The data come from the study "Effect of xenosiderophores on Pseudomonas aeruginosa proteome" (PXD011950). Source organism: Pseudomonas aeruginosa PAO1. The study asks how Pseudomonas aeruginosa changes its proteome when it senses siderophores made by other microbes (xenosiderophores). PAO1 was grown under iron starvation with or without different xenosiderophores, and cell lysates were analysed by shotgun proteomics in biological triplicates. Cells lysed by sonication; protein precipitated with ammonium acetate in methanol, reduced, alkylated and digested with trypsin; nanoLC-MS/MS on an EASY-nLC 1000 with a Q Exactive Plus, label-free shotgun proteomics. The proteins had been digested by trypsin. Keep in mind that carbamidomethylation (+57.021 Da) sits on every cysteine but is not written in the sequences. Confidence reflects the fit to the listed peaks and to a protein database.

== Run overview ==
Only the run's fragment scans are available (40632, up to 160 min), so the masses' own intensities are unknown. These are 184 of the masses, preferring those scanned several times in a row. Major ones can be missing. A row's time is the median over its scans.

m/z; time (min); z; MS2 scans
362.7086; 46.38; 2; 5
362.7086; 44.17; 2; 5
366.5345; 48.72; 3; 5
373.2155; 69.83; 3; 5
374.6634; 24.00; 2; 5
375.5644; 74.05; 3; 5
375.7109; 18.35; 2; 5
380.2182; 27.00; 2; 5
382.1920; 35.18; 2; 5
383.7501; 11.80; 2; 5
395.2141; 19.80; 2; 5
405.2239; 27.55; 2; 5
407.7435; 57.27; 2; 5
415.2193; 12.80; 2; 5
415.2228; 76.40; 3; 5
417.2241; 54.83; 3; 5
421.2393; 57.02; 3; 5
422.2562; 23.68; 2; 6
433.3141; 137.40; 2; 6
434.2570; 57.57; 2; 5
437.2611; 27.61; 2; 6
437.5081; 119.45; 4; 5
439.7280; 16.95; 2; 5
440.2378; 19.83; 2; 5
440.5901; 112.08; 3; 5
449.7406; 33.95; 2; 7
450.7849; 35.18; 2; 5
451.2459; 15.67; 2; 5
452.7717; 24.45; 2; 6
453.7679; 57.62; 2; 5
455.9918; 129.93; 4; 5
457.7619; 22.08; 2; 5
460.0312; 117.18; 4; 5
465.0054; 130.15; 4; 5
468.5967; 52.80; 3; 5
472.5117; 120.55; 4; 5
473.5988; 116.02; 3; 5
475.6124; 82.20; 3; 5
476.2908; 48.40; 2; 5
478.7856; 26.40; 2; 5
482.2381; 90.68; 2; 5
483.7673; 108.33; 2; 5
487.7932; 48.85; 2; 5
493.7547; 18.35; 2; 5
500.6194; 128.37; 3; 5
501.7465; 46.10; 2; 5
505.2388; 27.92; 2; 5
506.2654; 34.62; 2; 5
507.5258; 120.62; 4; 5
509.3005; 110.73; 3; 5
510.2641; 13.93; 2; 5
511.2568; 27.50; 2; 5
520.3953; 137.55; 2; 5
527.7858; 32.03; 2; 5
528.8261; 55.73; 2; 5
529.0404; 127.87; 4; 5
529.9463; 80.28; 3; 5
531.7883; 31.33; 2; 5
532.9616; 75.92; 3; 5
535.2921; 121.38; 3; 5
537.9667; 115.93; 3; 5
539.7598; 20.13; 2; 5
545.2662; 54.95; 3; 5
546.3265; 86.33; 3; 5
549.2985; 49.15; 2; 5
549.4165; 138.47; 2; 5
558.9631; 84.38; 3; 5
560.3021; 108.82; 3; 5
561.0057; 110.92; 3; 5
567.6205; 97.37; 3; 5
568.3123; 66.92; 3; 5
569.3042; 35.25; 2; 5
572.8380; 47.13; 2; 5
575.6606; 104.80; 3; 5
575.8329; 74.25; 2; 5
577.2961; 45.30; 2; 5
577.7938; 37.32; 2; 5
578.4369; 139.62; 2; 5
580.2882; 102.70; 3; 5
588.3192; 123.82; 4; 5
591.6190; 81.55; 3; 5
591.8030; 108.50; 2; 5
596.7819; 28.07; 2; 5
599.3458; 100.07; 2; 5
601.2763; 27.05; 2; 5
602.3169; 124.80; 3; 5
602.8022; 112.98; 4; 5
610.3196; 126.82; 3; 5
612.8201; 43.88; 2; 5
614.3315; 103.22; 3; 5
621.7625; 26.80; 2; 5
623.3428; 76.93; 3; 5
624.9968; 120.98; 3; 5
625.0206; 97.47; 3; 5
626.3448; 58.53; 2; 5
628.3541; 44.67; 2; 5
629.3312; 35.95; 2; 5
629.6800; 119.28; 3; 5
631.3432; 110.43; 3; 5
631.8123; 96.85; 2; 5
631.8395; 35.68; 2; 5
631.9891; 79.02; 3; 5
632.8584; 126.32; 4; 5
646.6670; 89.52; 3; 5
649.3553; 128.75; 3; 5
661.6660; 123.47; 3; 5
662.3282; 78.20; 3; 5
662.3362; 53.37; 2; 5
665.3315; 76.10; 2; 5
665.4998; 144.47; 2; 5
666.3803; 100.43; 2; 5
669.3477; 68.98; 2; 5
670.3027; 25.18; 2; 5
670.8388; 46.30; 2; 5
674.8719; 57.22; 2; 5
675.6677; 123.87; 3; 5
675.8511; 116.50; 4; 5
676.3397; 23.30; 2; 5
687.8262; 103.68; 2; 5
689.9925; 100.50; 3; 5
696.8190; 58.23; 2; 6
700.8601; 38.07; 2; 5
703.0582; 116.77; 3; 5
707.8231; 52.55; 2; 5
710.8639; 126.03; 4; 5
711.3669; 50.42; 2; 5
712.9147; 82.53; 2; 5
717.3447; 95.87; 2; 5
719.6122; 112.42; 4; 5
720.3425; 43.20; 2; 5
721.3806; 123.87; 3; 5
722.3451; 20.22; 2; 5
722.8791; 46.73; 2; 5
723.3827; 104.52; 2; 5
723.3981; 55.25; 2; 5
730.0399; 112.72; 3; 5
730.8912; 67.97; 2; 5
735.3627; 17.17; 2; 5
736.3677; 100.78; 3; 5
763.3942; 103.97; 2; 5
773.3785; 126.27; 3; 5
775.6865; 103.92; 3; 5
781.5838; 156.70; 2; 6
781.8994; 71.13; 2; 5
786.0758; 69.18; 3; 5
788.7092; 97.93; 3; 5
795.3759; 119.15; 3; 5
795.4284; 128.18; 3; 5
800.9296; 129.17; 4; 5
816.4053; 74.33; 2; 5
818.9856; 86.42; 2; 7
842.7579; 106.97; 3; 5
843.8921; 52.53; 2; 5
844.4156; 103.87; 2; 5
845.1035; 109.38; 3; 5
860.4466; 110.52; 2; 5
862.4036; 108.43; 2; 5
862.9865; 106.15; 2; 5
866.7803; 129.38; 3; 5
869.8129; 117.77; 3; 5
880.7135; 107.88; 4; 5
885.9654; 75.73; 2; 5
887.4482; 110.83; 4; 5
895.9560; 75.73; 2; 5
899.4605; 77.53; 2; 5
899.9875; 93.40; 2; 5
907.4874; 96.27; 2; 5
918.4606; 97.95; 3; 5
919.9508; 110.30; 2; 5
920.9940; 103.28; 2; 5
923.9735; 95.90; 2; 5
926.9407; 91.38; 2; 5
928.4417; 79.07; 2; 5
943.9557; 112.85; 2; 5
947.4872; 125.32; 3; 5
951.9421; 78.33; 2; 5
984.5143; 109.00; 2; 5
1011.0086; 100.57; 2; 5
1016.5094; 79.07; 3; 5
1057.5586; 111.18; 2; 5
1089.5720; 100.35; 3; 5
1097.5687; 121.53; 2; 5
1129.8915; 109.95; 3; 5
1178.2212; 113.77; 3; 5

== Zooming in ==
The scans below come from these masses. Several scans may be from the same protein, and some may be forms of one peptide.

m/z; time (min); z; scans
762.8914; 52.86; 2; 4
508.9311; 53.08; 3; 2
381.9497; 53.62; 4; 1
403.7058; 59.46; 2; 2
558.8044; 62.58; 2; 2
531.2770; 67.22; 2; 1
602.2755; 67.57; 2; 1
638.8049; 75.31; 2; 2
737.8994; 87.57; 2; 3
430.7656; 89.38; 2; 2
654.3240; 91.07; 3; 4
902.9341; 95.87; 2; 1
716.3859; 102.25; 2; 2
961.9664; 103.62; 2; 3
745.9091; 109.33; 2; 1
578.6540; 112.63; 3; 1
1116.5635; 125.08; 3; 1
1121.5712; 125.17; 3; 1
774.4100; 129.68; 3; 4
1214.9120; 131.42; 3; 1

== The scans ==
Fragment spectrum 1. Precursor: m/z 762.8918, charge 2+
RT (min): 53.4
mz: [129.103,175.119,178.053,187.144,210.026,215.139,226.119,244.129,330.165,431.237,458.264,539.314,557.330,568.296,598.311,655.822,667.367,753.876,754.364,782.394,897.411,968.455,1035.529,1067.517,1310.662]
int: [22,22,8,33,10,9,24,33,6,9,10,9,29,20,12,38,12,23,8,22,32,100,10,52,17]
Ion assignments: 175.119 [y1 +R], 431.237 [y3 +QQ], 568.296 [y4 +H], 667.367 [y5 +V], 782.394 [y6 +D], 897.411 [y7 +D], 968.455 [y8 +A], 1067.517 [y9 +V], 598.311 [y10++ +K], 1310.662 [y11 +D], 655.822 [y11++], 215.139 [b2 +TI], 330.165 [b3 +D], 458.264 [b4 +K], 557.330 [b5 +V], 539.314 [b5-H2O], 187.144 [a2], 753.876 [parent-H2O++], 754.364 [parent-NH3++], 244.129 [int DK]
Candidate peptides:
#1 TIDKVADDVHQQR	99%
Protein: Beta-ketoacyl-[acyl-carrier-protein] synthase FabY (fabY, Q9HU15)

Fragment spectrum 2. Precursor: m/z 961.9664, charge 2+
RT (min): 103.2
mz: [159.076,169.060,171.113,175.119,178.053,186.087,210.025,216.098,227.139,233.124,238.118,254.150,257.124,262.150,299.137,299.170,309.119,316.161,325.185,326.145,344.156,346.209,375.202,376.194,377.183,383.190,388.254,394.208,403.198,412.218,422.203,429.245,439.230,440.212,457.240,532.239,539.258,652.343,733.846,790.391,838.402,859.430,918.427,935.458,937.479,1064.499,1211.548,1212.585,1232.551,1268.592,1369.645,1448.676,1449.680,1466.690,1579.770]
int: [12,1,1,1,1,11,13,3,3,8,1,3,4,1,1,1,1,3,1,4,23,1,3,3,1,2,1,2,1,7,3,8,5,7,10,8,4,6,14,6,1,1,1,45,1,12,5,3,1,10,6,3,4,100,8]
Ion assignments: 175.119 [y1 +R], 262.150 [y2 +S], 376.194 [y3 +N], 539.258 [y4 +Y], 652.343 [y5 +L], 838.402 [y7 +GE], 935.458 [y8 +P], 1064.499 [y9 +E], 1268.592 [y11 +GF], 1369.645 [y12 +T], 1466.690 [y13 +P], 733.846 [y13++], 1579.770 [y14 +L], 790.391 [y14++], 159.076 [b2 +SA], 216.098 [b3 +G], 344.156 [b4 +Q], 457.240 [b5 +L], 859.430 [b9], 918.427 [y8-NH3], 1448.676 [y13-H2O], 326.145 [b4-H2O], 439.230 [b5-H2O], 440.212 [b5-NH3], 316.161 [a4], 429.245 [a5], 186.087 [int GQ], 257.124 [int AGQ], 299.170 [int GQL], 403.198 [int PTGF], 532.239 [int PTGFE], 1449.680 [y13-H2O iso1]
Candidate peptides:
#1 SAGQLPTGFEPGELYNSR	99%
Protein: Beta-ketoacyl-[acyl-carrier-protein] synthase FabY (fabY, Q9HU15)

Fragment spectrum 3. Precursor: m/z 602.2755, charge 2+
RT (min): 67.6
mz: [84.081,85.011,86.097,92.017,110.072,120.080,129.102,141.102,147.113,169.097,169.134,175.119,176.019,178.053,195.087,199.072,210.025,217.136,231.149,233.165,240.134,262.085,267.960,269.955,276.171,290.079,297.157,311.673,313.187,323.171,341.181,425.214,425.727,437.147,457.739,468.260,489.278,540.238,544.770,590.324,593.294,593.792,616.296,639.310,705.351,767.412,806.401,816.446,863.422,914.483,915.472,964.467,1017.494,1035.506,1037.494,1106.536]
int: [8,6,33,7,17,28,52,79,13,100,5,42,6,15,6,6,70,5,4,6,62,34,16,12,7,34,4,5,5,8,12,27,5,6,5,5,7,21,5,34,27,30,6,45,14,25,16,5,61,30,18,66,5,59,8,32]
Ion assignments: 175.119 [y1 +R], 425.214 [y3 +SY], 540.238 [y4 +D], 639.310 [y5 +V], 767.412 [y6 +K], 914.483 [y7 +F], 457.739 [y7++], 290.079 [b2 +CE], 437.147 [b3 +F], 262.085 [a2], 84.081 [imm. K-NH3], 120.080 [imm. F]
Candidate peptides:
#1 CEFKVDSYR	99%
Protein: Beta-ketoacyl-[acyl-carrier-protein] synthase FabY (fabY, Q9HU15)

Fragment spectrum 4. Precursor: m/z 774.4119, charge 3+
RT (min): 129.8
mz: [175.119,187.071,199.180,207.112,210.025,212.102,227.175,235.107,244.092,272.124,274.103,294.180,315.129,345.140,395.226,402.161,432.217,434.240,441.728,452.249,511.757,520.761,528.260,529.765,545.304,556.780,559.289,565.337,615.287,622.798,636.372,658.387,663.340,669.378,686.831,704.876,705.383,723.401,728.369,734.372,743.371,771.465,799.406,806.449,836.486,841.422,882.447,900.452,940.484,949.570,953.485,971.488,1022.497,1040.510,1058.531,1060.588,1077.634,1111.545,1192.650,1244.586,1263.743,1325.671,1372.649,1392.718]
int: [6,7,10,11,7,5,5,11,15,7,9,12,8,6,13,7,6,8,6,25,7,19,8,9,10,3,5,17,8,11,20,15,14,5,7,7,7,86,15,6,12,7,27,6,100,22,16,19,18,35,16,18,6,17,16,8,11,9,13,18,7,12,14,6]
Ion assignments: 294.180 [y2 +FK], 395.226 [y3 +T], 452.249 [y4 +G], 565.337 [y5 +L], 636.372 [y6 +A], 723.401 [y7 +S], 836.486 [y8 +I], 949.570 [y9 +L], 1077.634 [y10 +Q], 1192.650 [y11 +D], 235.107 [b2 +AY], 528.260 [b5 +VGH], 615.287 [b6 +S], 728.369 [b7 +L], 799.406 [b8 +A], 900.452 [b9 +T], 971.488 [b10 +A], 1058.531 [b11 +S], 529.765 [b11++], 1244.586 [b13 +AD], 622.798 [b13++], 1372.649 [b14 +Q], 686.831 [b14++], 743.371 [b15++ +L], 434.240 [y4-H2O], 705.383 [y7-H2O], 1060.588 [y10-NH3], 882.447 [b9-H2O], 441.728 [b9-H2O++], 953.485 [b10-H2O], 1040.510 [b11-H2O], 520.761 [b11-H2O++], 1111.545 [b12-H2O], 734.372 [b15-H2O++], 207.112 [a2], 187.071 [int AD], 199.180 [int LI-CO], 227.175 [int LI], 244.092 [int DQ], 274.103 [int SAD], 315.129 [int ADQ], 345.140 [int ASAD], 402.161 [int SADQ]
Candidate peptides:
#1 AYVGHSLATASADQLISALGTFK	99%
Protein: Beta-ketoacyl-[acyl-carrier-protein] synthase FabY (fabY, Q9HU15)

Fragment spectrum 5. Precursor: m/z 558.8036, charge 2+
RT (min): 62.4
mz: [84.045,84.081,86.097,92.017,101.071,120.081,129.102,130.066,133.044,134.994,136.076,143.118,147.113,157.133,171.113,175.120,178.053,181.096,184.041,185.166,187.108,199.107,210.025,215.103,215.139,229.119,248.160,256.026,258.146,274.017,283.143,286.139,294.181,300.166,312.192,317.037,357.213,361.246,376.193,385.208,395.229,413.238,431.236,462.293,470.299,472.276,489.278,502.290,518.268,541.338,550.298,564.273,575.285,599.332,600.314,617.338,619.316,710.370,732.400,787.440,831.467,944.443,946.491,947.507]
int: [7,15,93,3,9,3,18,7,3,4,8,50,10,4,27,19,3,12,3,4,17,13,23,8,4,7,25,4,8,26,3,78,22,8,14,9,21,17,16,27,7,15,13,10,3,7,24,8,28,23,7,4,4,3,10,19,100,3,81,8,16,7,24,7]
Ion assignments: 175.120 [y1 +R], 431.236 [y4 +GQA], 518.268 [y5 +S], 619.316 [y6 +T], 732.400 [y7 +I], 831.467 [y8 +V], 946.491 [y9 +D], 171.113 [b2 +GI], 286.139 [b3 +D], 385.208 [b4 +V], 143.118 [a2], 258.146 [a3], 357.213 [a4], 187.108 [int DV-CO], 215.103 [int DV], 215.139 [int IT], 229.119 [int ID], 84.045 [imm. Q-NH3], 86.097 [imm. L/I], 101.071 [imm. Q]
Candidate peptides:
#1 GIDVITSGQAR	99%
Protein: Beta-ketoacyl-[acyl-carrier-protein] synthase FabY (fabY, Q9HU15)

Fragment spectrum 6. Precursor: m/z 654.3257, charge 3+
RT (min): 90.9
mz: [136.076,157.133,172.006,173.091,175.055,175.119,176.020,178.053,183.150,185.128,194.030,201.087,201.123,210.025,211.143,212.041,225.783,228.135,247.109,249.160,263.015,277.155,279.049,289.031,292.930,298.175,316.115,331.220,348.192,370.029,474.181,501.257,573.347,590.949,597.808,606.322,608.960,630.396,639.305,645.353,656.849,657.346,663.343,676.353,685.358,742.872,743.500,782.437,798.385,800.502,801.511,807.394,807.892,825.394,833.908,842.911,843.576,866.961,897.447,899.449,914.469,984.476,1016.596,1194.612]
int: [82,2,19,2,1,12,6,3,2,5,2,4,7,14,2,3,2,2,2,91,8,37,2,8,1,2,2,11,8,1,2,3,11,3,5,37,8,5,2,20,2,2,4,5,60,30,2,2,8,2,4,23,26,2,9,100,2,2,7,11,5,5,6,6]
Ion assignments: 175.119 [y1 +R], 331.220 [y2 +R], 573.347 [y4 +IE], 914.469 [y7 +PED], 501.257 [y8++ +S], 606.322 [y10++ +PL], 656.849 [y11++ +T], 685.358 [y12++ +G], 742.872 [y13++ +D], 807.394 [y14++ +E], 842.911 [y15++ +A], 899.449 [y16++ +L], 277.155 [b2 +YL], 348.192 [b3 +A], 897.447 [y7-NH3], 984.476 [y8-NH3], 1194.612 [y10-NH3], 597.808 [y10-NH3++], 676.353 [y12-H2O++], 798.385 [y14-H2O++], 833.908 [y15-H2O++], 249.160 [a2], 157.133 [int LA-CO], 173.091 [int AE-CO], 183.150 [int PL-CO], 185.128 [int LA], 201.087 [int AE], 201.123 [int LS], 211.143 [int PL], 298.175 [int PLS], 316.115 [int AED], 136.076 [imm. Y], 657.346 [y11++ iso1], 807.892 [y14++ iso1]
Candidate peptides:
#1 YLAEDGTPLSPEDIERR	99%
Protein: Beta-ketoacyl-[acyl-carrier-protein] synthase FabY (fabY, Q9HU15)

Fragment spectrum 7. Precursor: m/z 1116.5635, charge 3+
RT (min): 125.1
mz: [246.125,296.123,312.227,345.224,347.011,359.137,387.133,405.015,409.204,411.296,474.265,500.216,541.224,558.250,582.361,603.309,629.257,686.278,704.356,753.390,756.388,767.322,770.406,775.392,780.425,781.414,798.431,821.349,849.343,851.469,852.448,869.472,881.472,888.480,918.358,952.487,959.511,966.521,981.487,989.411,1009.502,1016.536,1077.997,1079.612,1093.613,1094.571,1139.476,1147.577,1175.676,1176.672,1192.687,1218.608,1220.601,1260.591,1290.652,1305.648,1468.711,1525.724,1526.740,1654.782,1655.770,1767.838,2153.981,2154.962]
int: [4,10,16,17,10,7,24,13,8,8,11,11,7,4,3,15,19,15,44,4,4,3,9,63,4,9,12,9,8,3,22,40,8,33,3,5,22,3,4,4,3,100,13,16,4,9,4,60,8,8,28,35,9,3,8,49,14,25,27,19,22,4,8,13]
Ion assignments: 345.224 [y3 +GLR], 474.265 [y4 +E], 603.309 [y5 +E], 704.356 [y6 +T], 775.392 [y7 +A], 888.480 [y8 +L], 959.511 [y9 +A], 1016.536 [y10 +G], 1147.577 [y11 +M], 1218.608 [y12 +A], 1305.648 [y13 +S], 1468.711 [y14 +Y], 1525.724 [y15 +G], 1654.782 [y16 +E], 1767.838 [y17 +I], 2153.981 [y20 +PEC], 312.227 [b3 +VVI], 411.296 [b4 +V], 582.361 [b6 +GN], 798.431 [b8 +SE], 869.472 [b9 +A], 966.521 [b10 +P], 1079.612 [b11 +I], 1192.687 [b12 +L], 780.425 [b8-H2O], 781.414 [b8-NH3], 851.469 [b9-H2O], 852.448 [b9-NH3], 1175.676 [b12-NH3], 387.133 [int PEC], 500.216 [int LPEC], 629.257 [int PECIE], 686.278 [int PECIEG], 1176.672 [b12-NH3 iso1], 1526.740 [y15 iso1]
Candidate peptides:
#1 VVIVGNSEAPILPECIEGYSAMGALATEEGLR picked at isotope +2	99%
Protein: Beta-ketoacyl-[acyl-carrier-protein] synthase FabY (fabY, Q9HU15)

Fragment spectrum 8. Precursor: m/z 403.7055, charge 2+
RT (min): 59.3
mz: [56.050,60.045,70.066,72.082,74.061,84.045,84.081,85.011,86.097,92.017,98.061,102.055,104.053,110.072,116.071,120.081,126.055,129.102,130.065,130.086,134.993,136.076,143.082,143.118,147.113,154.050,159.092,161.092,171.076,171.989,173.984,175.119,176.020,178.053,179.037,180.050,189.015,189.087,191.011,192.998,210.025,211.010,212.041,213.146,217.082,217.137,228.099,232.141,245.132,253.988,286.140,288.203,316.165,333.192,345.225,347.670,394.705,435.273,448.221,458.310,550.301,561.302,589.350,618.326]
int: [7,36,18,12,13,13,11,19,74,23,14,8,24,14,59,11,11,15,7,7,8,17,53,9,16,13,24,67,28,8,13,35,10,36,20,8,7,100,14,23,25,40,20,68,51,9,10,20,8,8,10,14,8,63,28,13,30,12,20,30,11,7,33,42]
Ion assignments: 147.113 [y1 +K], 333.192 [y2 +W], 448.221 [y3 +D], 561.302 [y4 +I], 618.326 [y5 +G], 189.087 [b2 +ST], 129.102 [y1-H2O], 130.086 [y1-NH3], 316.165 [y2-NH3], 171.076 [b2-H2O], 228.099 [b3-H2O], 60.045 [a1], 161.092 [a2], 394.705 [parent-H2O++], 286.140 [int GID], 74.061 [imm. T], 84.081 [imm. K-NH3], 86.097 [imm. L/I], 159.092 [imm. W]
Candidate peptides:
#1 STGIDWK	99%
Protein: Beta-ketoacyl-[acyl-carrier-protein] synthase FabY (fabY, Q9HU15)

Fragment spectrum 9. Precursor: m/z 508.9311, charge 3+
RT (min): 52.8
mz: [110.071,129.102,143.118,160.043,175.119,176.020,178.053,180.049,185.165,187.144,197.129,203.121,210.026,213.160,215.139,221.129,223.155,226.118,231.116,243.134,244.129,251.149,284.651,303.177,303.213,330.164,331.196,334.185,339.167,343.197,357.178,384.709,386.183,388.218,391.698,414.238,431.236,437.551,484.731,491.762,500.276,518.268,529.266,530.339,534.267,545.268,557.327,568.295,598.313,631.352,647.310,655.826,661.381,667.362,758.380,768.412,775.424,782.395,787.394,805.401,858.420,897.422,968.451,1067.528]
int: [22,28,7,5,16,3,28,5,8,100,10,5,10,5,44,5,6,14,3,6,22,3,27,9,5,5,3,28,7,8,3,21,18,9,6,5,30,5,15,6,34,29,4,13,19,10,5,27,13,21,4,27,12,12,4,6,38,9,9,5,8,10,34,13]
Same neutral mass as scan 1, in a different charge state. The peaks in common include that scan's y4, y5, y6, y7, y8, y9, y10++ and y11++.
Ion assignments: 175.119 [y1 +R], 303.177 [y2 +Q], 431.236 [y3 +Q], 568.295 [y4 +H], 284.651 [y4++], 667.362 [y5 +V], 334.185 [y5++], 782.395 [y6 +D], 391.698 [y6++], 897.422 [y7 +D], 968.451 [y8 +A], 484.731 [y8++], 1067.528 [y9 +V], 534.267 [y9++], 598.313 [y10++ +K], 655.826 [y11++ +D], 437.551 [y11+++], 215.139 [b2 +TI], 330.164 [b3 +D], 557.327 [b5 +KV], 858.420 [b8 +ADD], 647.310 [y11-NH3++], 197.129 [b2-H2O], 187.144 [a2], 244.129 [int DK], 343.197 [int DKV], 110.071 [imm. H]
Candidate peptides:
#1 TIDKVADDVHQQR	99%
Protein: Beta-ketoacyl-[acyl-carrier-protein] synthase FabY (fabY, Q9HU15)
Likely co-fragmented peptide: EINMNIKR/2 at m/z 509.28, with 243.134 [b2], 303.213 [y2], 357.178 [b3], 530.339 [y4], 661.381 [y5], 775.424 [y6]

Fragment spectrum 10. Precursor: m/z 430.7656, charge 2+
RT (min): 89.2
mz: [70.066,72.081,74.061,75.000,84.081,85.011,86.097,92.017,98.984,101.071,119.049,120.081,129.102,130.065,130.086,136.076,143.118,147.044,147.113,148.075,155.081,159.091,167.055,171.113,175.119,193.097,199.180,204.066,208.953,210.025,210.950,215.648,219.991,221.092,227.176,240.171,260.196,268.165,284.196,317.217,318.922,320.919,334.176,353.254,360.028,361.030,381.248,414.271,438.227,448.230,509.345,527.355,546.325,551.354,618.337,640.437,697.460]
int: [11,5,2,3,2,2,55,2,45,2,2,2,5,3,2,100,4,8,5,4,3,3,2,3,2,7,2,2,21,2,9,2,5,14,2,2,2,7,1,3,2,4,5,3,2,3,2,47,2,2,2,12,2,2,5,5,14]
Ion assignments: 147.113 [y1 +K], 260.196 [y2 +I], 317.217 [y3 +G], 414.271 [y4 +P], 527.355 [y5 +L], 640.437 [y6 +I], 697.460 [y7 +G], 221.092 [b2 +YG], 334.176 [b3 +I], 129.102 [y1-H2O], 130.086 [y1-NH3], 193.097 [a2], 143.118 [int GI-CO], 155.081 [int PG], 171.113 [int GI], 199.180 [int IL-CO], 227.176 [int IL], 268.165 [int LPG], 284.196 [int GIL], 381.248 [int GILP], 70.066 [imm. P], 84.081 [imm. K-NH3], 86.097 [imm. L/I], 136.076 [imm. Y]
Candidate peptides:
#1 YGILPGIK	99%
Protein: Beta-ketoacyl-[acyl-carrier-protein] synthase FabY (fabY, Q9HU15)

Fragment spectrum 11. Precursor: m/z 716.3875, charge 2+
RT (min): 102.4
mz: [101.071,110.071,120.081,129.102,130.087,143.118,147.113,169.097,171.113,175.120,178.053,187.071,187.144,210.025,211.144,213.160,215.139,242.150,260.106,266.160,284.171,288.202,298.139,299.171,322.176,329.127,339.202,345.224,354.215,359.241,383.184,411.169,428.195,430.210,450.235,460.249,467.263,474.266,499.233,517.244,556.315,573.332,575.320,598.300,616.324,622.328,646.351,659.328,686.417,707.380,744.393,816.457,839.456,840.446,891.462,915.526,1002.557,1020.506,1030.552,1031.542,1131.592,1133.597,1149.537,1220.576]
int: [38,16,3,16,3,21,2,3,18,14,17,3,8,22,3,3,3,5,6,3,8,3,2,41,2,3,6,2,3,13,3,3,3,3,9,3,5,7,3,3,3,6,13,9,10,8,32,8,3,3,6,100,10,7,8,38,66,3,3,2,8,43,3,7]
Ion assignments: 175.120 [y1 +R], 288.202 [y2 +I], 359.241 [y3 +A], 474.266 [y4 +D], 575.320 [y5 +T], 646.351 [y6 +A], 816.457 [y8 +VA], 915.526 [y9 +V], 1002.557 [y10 +S], 1133.597 [y11 +M], 171.113 [b2 +GL], 299.171 [b3 +Q], 430.210 [b4 +M], 517.244 [b5 +S], 622.328 [y12-H2O++], 499.233 [b5-H2O], 598.300 [b6-H2O], 143.118 [a2], 707.380 [parent-H2O++], 187.071 [int DA], 242.150 [int LQ], 260.106 [int QM], 101.071 [imm. Q]
Candidate peptides:
#1 GLQMSVVAATDAIR	99%
Protein: Beta-ketoacyl-[acyl-carrier-protein] synthase FabY (fabY, Q9HU15)

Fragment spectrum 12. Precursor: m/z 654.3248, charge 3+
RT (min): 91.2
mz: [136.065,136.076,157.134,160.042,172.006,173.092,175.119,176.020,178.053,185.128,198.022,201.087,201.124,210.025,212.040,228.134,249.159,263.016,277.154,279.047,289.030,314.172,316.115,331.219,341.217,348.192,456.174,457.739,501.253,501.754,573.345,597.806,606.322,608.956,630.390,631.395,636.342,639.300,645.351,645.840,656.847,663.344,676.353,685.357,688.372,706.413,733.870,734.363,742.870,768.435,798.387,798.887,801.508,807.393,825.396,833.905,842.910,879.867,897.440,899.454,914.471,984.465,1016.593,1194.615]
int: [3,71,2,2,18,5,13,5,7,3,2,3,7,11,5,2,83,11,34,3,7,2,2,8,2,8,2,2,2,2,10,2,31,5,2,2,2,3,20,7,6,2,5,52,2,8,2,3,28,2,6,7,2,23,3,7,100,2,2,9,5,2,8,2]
The same precursor as scan 6 and at about the same time. The peaks in common include scan 6's y8++, y10++, y11++, y12++, y13++, y14++, y15++ and y16++.
Ion assignments: 175.119 [y1 +R], 331.219 [y2 +R], 573.345 [y4 +IE], 688.372 [y5 +D], 914.471 [y7 +PE], 457.739 [y7++], 501.253 [y8++ +S], 606.322 [y10++ +PL], 656.847 [y11++ +T], 685.357 [y12++ +G], 742.870 [y13++ +D], 807.393 [y14++ +E], 842.910 [y15++ +A], 899.454 [y16++ +L], 277.154 [b2 +YL], 348.192 [b3 +A], 897.440 [y7-NH3], 984.465 [y8-NH3], 1194.615 [y10-NH3], 597.806 [y10-NH3++], 676.353 [y12-H2O++], 733.870 [y13-H2O++], 734.363 [y13-NH3++], 798.387 [y14-H2O++], 798.887 [y14-NH3++], 833.905 [y15-H2O++], 249.159 [a2], 157.134 [int LA-CO], 173.092 [int AE-CO], 185.128 [int LA], 201.087 [int AE], 201.124 [int LS], 314.172 [int LAE], 316.115 [int AED], 639.300 [int PLSPED], 136.076 [imm. Y], 501.754 [y8++ iso1]
Candidate peptides:
#1 YLAEDGTPLSPEDIERR	99%
Protein: Beta-ketoacyl-[acyl-carrier-protein] synthase FabY (fabY, Q9HU15)

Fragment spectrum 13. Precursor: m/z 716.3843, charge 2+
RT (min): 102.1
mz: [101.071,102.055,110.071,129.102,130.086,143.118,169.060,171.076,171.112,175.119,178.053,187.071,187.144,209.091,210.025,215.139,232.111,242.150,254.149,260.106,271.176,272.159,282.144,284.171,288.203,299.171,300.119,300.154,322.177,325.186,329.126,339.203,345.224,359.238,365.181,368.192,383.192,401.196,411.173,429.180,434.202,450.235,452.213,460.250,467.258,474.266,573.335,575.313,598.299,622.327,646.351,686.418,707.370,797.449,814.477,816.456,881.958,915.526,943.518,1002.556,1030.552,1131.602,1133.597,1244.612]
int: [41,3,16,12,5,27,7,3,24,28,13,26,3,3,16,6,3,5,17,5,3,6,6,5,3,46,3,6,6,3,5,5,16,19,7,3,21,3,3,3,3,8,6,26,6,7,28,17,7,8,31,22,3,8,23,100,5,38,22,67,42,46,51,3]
Same precursor as scan 11 and at about the same time. Recurring here: that scan's y3, y4, y5, y6, y8, y9, y10 and y11.
Ion assignments: 175.119 [y1 +R], 288.203 [y2 +I], 359.238 [y3 +A], 474.266 [y4 +D], 575.313 [y5 +T], 646.351 [y6 +A], 816.456 [y8 +VA], 915.526 [y9 +V], 1002.556 [y10 +S], 1133.597 [y11 +M], 171.112 [b2 +GL], 299.171 [b3 +Q], 622.327 [y12-H2O++], 282.144 [b3-NH3], 598.299 [b6-H2O], 143.118 [a2], 271.176 [a3], 232.111 [int QM-CO], 242.150 [int LQ], 260.106 [int QM], 101.071 [imm. Q]
Candidate peptides:
#1 GLQMSVVAATDAIR	99%
Protein: Beta-ketoacyl-[acyl-carrier-protein] synthase FabY (fabY, Q9HU15)
Likely co-fragmented peptide: EGITSEQLIDAVR/2 at m/z 715.88, with 187.071 [b2], 300.154 [b3], 345.224 [y3], 460.250 [y4], 573.335 [y5], 686.418 [y6], 814.477 [y7], 943.518 [y8], 1030.552 [y9], 1131.602 [y10]

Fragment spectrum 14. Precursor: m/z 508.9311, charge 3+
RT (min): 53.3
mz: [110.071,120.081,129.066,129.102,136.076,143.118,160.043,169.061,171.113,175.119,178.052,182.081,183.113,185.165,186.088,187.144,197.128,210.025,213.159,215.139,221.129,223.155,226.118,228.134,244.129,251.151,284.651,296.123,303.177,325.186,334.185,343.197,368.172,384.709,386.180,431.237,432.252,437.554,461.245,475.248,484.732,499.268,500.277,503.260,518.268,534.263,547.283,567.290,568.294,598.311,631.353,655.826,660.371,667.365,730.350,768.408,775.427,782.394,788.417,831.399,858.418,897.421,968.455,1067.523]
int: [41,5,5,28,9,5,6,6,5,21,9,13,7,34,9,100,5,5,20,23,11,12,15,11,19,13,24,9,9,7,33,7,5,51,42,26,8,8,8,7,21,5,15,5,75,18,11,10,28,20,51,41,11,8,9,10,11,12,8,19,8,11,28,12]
The same precursor as scan 9. Shared peaks include scan 9's y7, y8, y8++, y9, y9++, y10++, y11++ and y11+++.
Ion assignments: 175.119 [y1 +R], 303.177 [y2 +Q], 431.237 [y3 +Q], 568.294 [y4 +H], 284.651 [y4++], 667.365 [y5 +V], 334.185 [y5++], 782.394 [y6 +D], 897.421 [y7 +D], 968.455 [y8 +A], 484.732 [y8++], 1067.523 [y9 +V], 534.263 [y9++], 598.311 [y10++ +K], 655.826 [y11++ +D], 437.554 [y11+++], 475.248 [y12+++ +I], 215.139 [b2 +TI], 858.418 [b8], 197.128 [b2-H2O], 187.144 [a2], 503.260 [parent-NH3+++], 143.118 [int VA-CO], 171.113 [int VA], 244.129 [int DK], 343.197 [int DKV], 110.071 [imm. H]
Candidate peptides:
#1 TIDKVADDVHQQR	99%
Protein: Beta-ketoacyl-[acyl-carrier-protein] synthase FabY (fabY, Q9HU15)

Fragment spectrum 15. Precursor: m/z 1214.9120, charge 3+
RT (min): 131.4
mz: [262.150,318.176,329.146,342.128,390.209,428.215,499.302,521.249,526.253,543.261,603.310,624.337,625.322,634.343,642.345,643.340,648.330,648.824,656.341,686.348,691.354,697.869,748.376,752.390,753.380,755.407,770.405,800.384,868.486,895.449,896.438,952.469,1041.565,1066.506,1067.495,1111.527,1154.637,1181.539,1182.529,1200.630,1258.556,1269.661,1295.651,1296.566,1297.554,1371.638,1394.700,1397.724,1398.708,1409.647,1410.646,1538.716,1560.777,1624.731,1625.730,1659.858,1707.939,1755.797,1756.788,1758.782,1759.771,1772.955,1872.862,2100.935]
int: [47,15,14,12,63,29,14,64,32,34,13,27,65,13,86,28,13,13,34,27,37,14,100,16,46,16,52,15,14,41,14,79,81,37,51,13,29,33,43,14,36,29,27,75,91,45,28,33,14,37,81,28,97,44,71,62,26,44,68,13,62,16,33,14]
Ion assignments: 262.150 [y2 +SR], 390.209 [y3 +Q], 521.249 [y4 +M], 634.343 [y5 +L], 691.354 [y6 +G], 748.376 [y7 +G], 895.449 [y8 +F], 952.469 [y9 +G], 1067.495 [y10 +N(deam)], 1182.529 [y11 +D], 1297.554 [y12 +D], 1410.646 [y13 +L], 1538.716 [y14 +Q], 1625.730 [y15 +S], 1756.788 [y16 +M], 2100.935 [y20], 642.345 [b6], 770.405 [b7 +Q], 1111.527 [b10 +PDE], 1295.651 [b12 +IA], 1394.700 [b13 +V], 526.253 [b5-NH3], 624.337 [b6-H2O], 625.322 [b6-NH3], 752.390 [b7-H2O], 753.380 [b7-NH3], 329.146 [int VDN], 342.128 [int PDE], 428.215 [int VDNV]
Candidate peptides:
#1 TIVDNVQPDEIAVFSGSIMSQLDDN(deam)GFGGLMQSR picked at isotope +1	50%
#2 TIVDNVQPDEIAVFSGSIMSQLDDNGFGGLMQSR picked at isotope +2	30%
#3 TIVDNVQPDEIAVFSGSIMSQ(deam)LDDNGFGGLMQSR picked at isotope +1	10%
Either deamidation, or the instrument picked a heavier isotope.
Protein: Beta-ketoacyl-[acyl-carrier-protein] synthase FabY (fabY, Q9HU15)

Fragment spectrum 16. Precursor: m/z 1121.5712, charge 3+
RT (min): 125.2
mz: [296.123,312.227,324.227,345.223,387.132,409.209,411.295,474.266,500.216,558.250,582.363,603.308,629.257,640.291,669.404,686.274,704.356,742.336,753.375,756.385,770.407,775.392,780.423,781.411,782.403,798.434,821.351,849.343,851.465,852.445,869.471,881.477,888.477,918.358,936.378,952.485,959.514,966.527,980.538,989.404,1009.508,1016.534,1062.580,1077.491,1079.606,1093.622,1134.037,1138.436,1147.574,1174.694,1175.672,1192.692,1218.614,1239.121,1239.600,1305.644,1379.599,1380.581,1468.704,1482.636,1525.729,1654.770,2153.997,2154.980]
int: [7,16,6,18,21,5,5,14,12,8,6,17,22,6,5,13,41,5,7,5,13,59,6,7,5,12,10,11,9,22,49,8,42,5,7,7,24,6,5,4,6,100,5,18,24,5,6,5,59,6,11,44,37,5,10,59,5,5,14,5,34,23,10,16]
Ion assignments: 345.223 [y3 +GLR], 474.266 [y4 +E], 603.308 [y5 +E], 704.356 [y6 +T], 775.392 [y7 +A], 888.477 [y8 +L], 959.514 [y9 +A], 1016.534 [y10 +G], 1147.574 [y11 +M], 1218.614 [y12 +A], 1305.644 [y13 +S], 1468.704 [y14 +Y], 1525.729 [y15 +G], 1654.770 [y16 +E], 312.227 [b3 +VVI], 411.295 [b4 +V], 582.363 [b6 +GN], 798.434 [b8 +SE], 869.471 [b9 +A], 966.527 [b10 +P], 1079.606 [b11 +I], 1192.692 [b12 +L], 780.423 [b8-H2O], 781.411 [b8-NH3], 851.465 [b9-H2O], 852.445 [b9-NH3], 1062.580 [b11-NH3], 1175.672 [b12-NH3], 324.227 [int PIL]
Candidate peptides:
#1 VVIVGNSEAPILP(ox)ECIEGYSAMGALATEEGLR picked at isotope +1	90%
Protein: Beta-ketoacyl-[acyl-carrier-protein] synthase FabY (fabY, Q9HU15)

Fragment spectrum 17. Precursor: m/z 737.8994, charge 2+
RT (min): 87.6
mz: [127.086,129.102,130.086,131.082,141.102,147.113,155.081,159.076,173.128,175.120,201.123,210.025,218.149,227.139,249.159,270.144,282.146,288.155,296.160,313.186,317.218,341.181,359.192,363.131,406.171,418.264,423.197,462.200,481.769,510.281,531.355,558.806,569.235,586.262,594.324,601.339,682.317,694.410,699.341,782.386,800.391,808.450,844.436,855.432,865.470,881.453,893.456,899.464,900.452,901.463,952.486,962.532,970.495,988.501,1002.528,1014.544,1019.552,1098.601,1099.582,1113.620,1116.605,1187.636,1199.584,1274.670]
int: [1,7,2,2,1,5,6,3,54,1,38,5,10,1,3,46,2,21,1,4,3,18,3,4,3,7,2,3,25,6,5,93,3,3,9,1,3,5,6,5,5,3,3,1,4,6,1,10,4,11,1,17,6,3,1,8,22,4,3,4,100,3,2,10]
Ion assignments: 147.113 [y1 +K], 218.149 [y2 +A], 317.218 [y3 +V], 418.264 [y4 +T], 531.355 [y5 +L], 694.410 [y6 +Y], 808.450 [y7 +N], 865.470 [y8 +G], 962.532 [y9 +P], 481.769 [y9++], 1019.552 [y10 +G], 510.281 [y10++], 1116.605 [y11 +P], 558.806 [y11++], 1187.636 [y12 +A], 594.324 [y12++], 1274.670 [y13 +S], 201.123 [b2 +SI], 288.155 [b3 +S], 359.192 [b4 +A], 129.102 [y1-H2O], 130.086 [y1-NH3], 1002.528 [y10-NH3], 1098.601 [y11-H2O], 1099.582 [y11-NH3], 270.144 [b3-H2O], 341.181 [b4-H2O], 173.128 [a2], 127.086 [int PG-CO], 131.082 [int SA-CO], 155.081 [int PG], 159.076 [int SA], 423.197 [int PGPGN], 586.262 [int PGPGNY]
Candidate peptides:
#1 SISAPGPGNYLTVAK	99%
Protein: Beta-ketoacyl-[acyl-carrier-protein] synthase FabY (fabY, Q9HU15)

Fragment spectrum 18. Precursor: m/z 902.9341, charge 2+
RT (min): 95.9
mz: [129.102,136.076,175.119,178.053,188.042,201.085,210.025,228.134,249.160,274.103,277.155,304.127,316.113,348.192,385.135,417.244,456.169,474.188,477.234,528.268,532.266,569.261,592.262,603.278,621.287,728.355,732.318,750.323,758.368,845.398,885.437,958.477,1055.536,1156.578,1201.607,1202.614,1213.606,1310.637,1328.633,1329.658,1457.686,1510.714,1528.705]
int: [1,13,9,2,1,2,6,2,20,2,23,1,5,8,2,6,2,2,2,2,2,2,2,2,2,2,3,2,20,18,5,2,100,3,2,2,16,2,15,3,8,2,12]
Relative to scan 12, the neutral mass is about 156.10 Da lighter. Shared peaks include that scan's b2, b3 and y1. Shifted by that mass, divided by the ion's charge: that scan's y4 to 417.244 (y3 here), y5 to 532.266 (y4 here), y7 to 758.368 (y6 here), y10++ to 528.268 (y9++ here).
Ion assignments: 175.119 [y1 +R], 417.244 [y3 +IE], 532.266 [y4 +D], 758.368 [y6 +PE], 845.398 [y7 +S], 958.477 [y8 +L], 1055.536 [y9 +P], 528.268 [y9++], 1156.578 [y10 +T], 1213.606 [y11 +G], 1328.633 [y12 +D], 1457.686 [y13 +E], 1528.705 [y14 +A], 277.155 [b2 +YL], 348.192 [b3 +A], 477.234 [b4 +E], 592.262 [b5 +D], 750.323 [b7 +GT], 1510.714 [y14-H2O], 732.318 [b7-H2O], 249.160 [a2], 201.085 [int AE], 274.103 [int DGT], 316.113 [int AED], 136.076 [imm. Y]
Candidate peptides:
#1 YLAEDGTPLSPEDIER	99%
Protein: Beta-ketoacyl-[acyl-carrier-protein] synthase FabY (fabY, Q9HU15)

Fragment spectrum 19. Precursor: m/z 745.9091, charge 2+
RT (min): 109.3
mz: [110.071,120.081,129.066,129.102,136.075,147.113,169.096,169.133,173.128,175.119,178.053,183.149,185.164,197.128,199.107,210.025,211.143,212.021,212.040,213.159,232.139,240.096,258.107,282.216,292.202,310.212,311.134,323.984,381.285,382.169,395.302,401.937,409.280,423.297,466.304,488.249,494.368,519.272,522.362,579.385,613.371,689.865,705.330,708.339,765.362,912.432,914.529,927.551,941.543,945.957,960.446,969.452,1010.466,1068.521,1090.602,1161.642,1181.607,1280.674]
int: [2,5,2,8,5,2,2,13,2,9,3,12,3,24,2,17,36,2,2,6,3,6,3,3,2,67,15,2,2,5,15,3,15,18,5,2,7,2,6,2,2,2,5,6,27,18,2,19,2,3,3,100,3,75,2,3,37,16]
Ion assignments: 175.119 [y1 +R], 232.139 [y2 +G], 708.339 [y7], 765.362 [y8 +G], 912.432 [y9 +F], 969.452 [y10 +G], 1068.521 [y11 +V], 1181.607 [y12 +I], 1280.674 [y13 +V], 211.143 [b2 +LP], 310.212 [b3 +V], 423.297 [b4 +I], 522.362 [b5 +V], 579.385 [b6 +G], 292.202 [b3-H2O], 183.149 [a2], 282.216 [a3], 395.302 [a4], 494.368 [a5], 129.066 [int AG], 169.133 [int PV-CO], 185.164 [int VI-CO], 197.128 [int PV], 213.159 [int VI], 409.280 [int PVIV], 466.304 [int PVIVG], 613.371 [int PVIVGF], 120.081 [imm. F], 136.075 [imm. Y]
Candidate peptides:
#1 LPVIVGFGGYNAAGR	99%
Protein: Beta-ketoacyl-[acyl-carrier-protein] synthase FabY (fabY, Q9HU15)

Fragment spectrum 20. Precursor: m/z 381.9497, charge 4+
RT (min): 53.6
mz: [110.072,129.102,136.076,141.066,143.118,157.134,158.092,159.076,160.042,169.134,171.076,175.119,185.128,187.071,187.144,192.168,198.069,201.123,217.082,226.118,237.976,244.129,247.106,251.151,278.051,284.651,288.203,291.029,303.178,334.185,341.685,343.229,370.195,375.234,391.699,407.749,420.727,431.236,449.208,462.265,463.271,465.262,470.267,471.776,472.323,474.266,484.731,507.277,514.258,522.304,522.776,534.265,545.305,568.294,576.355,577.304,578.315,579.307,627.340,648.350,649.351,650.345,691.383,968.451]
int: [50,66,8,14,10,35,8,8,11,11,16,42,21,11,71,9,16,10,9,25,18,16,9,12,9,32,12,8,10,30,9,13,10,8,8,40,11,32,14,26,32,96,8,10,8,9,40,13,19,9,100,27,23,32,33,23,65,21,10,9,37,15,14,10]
Same neutral mass as scan 1, in a different charge state and at about the same time. Shared peaks include that scan's y1, y3, y4 and y8.
Ion assignments: 175.119 [y1 +R], 303.178 [y2 +Q], 431.236 [y3 +Q], 568.294 [y4 +H], 284.651 [y4++], 334.185 [y5++ +V], 391.699 [y6++ +D], 449.208 [y7++ +D], 968.451 [y8 +A], 484.731 [y8++], 534.265 [y9++ +V], 158.092 [y1-NH3], 187.144 [a2], 110.072 [imm. H]
Candidate peptides:
#1 TIDKVADDVHQQR	99%
Protein: Beta-ketoacyl-[acyl-carrier-protein] synthase FabY (fabY, Q9HU15)

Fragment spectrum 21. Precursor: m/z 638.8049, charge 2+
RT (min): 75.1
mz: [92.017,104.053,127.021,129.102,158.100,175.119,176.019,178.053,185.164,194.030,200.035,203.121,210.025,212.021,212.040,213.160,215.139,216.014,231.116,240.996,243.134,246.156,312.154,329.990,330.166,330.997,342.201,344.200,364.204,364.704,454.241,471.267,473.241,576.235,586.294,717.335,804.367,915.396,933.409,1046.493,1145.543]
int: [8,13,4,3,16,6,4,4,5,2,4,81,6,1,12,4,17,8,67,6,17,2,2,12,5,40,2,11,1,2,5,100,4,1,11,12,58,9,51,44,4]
Ion assignments: 175.119 [y1 +R], 246.156 [y2 +A], 471.267 [y4 +PQ], 586.294 [y5 +D], 717.335 [y6 +M], 804.367 [y7 +S], 933.409 [y8 +E], 1046.493 [y9 +I], 231.116 [b2 +MV], 344.200 [b3 +I], 473.241 [b4 +E], 454.241 [y4-NH3], 915.396 [y8-H2O], 203.121 [a2], 185.164 [int VI-CO], 213.160 [int VI], 215.139 [int IE-CO], 243.134 [int IE], 312.154 [int IES-H2O], 330.166 [int IES], 342.201 [int VIE], 104.053 [imm. M]
Candidate peptides:
#1 MVIESMDPQAR	99%
Protein: Beta-ketoacyl-[acyl-carrier-protein] synthase FabY (fabY, Q9HU15)

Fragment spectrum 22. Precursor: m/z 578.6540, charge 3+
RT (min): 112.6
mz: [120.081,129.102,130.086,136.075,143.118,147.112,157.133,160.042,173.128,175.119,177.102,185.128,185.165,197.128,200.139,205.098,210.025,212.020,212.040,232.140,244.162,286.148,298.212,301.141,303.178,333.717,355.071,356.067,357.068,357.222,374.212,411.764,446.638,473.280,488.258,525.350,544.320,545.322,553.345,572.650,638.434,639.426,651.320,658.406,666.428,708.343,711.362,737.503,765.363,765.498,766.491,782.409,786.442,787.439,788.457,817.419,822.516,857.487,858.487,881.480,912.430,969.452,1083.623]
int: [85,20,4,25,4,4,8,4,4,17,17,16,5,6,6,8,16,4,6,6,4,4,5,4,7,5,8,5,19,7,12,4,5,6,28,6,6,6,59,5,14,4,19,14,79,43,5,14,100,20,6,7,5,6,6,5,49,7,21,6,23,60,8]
Relative to scan 19, this peptide measures about 243.14 Da heavier. Shared peaks include that scan's y1, y2, y7, y8, y9 and y10. Moved by the same mass: that scan's b3 to 553.345 (b5 here), b4 to 666.428 (b6 here), b5 to 765.498 (b7 here), b6 to 822.516 (b8 here).
Ion assignments: 175.119 [y1 +R], 232.140 [y2 +G], 303.178 [y3 +A], 374.212 [y4 +A], 488.258 [y5 +N], 651.320 [y6 +Y], 708.343 [y7 +G], 765.363 [y8 +G], 912.430 [y9 +F], 969.452 [y10 +G], 357.222 [b3 +SRL], 553.345 [b5 +PV], 666.428 [b6 +I], 333.717 [b6++], 765.498 [b7 +V], 822.516 [b8 +G], 411.764 [b8++], 1083.623 [b11 +FGG], 286.148 [y3-NH3], 525.350 [a5], 638.434 [a6], 737.503 [a7], 572.650 [parent-H2O+++], 177.102 [int GF-CO], 197.128 [int PV], 205.098 [int GF], 120.081 [imm. F], 136.075 [imm. Y]
Candidate peptides:
#1 SRLPVIVGFGGYNAAGR	99%
Protein: Beta-ketoacyl-[acyl-carrier-protein] synthase FabY (fabY, Q9HU15)
Likely co-fragmented peptide: ALLAELAGAGLR/2 at m/z 577.85, with 185.128 [b2], 298.212 [b3], 473.280 [y5], 544.320 [y6], 786.442 [y8], 857.487 [y9]

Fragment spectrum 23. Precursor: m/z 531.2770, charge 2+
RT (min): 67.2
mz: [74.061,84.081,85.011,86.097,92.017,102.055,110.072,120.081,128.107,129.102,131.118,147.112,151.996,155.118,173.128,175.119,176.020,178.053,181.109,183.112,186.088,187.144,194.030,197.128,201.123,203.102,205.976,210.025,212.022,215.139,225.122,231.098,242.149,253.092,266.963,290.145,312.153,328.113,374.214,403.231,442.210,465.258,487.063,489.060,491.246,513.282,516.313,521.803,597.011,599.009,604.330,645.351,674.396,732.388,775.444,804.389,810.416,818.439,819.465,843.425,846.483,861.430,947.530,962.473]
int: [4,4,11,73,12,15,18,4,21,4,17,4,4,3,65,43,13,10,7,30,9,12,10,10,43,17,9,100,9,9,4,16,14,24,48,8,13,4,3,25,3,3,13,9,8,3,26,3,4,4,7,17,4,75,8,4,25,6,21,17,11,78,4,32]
Ion assignments: 175.119 [y1 +R], 290.145 [y2 +D], 403.231 [y3 +L], 516.313 [y4 +I], 645.351 [y5 +E], 732.388 [y6 +S], 861.430 [y7 +E], 962.473 [y8 +T], 201.123 [b2 +VT], 843.425 [y7-H2O], 183.112 [b2-H2O], 312.153 [b3-H2O], 173.128 [a2], 203.102 [int TE-CO], 231.098 [int TE], 74.061 [imm. T], 86.097 [imm. L/I], 102.055 [imm. E]
Candidate peptides:
#1 VTESEILDR	99%
Protein: Beta-ketoacyl-[acyl-carrier-protein] synthase FabY (fabY, Q9HU15)

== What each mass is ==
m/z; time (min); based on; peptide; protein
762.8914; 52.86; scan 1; TIDKVADDVHQQR; fabY
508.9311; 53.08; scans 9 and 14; TIDKVADDVHQQR; fabY
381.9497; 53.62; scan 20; TIDKVADDVHQQR; fabY
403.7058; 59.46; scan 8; STGIDWK; fabY
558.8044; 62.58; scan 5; GIDVITSGQAR; fabY
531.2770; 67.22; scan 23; VTESEILDR; fabY
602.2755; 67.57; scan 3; CEFKVDSYR; fabY
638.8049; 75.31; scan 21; MVIESMDPQAR; fabY
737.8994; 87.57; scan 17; SISAPGPGNYLTVAK; fabY
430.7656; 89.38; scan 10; YGILPGIK; fabY
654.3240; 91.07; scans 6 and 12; YLAEDGTPLSPEDIERR; fabY
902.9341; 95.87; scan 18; YLAEDGTPLSPEDIER; fabY
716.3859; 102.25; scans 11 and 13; GLQMSVVAATDAIR; fabY
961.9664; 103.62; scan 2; SAGQLPTGFEPGELYNSR; fabY
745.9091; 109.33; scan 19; LPVIVGFGGYNAAGR; fabY
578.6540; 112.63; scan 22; SRLPVIVGFGGYNAAGR; fabY
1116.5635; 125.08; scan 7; VVIVGNSEAPILPECIEGYSAMGALATEEGLR picked at isotope +2; fabY
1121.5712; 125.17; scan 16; VVIVGNSEAPILP(ox)ECIEGYSAMGALATEEGLR picked at isotope +1; fabY
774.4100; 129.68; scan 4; AYVGHSLATASADQLISALGTFK; fabY
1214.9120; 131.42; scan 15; TIVDNVQPDEIAVFSGSIMSQLDDN(deam)GFGGLMQSR picked at isotope +1 (uncertain); fabY

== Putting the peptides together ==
- Scans 1, 2, 3, 4, 5, 6, 7, 8, 9, 10, 11, 12, 13, 14, 15, 16, 17, 18, 19, 20, 21, 22 and 23: 17 peptides of Beta-ketoacyl-[acyl-carrier-protein] synthase FabY (fabY, Q9HU15). These scans cover residues 2-18, 28-38, 59-75, 150-158, 164-181, 186-240, 291-333, 397-411, 443-451 and 468-511 of its 634 residues.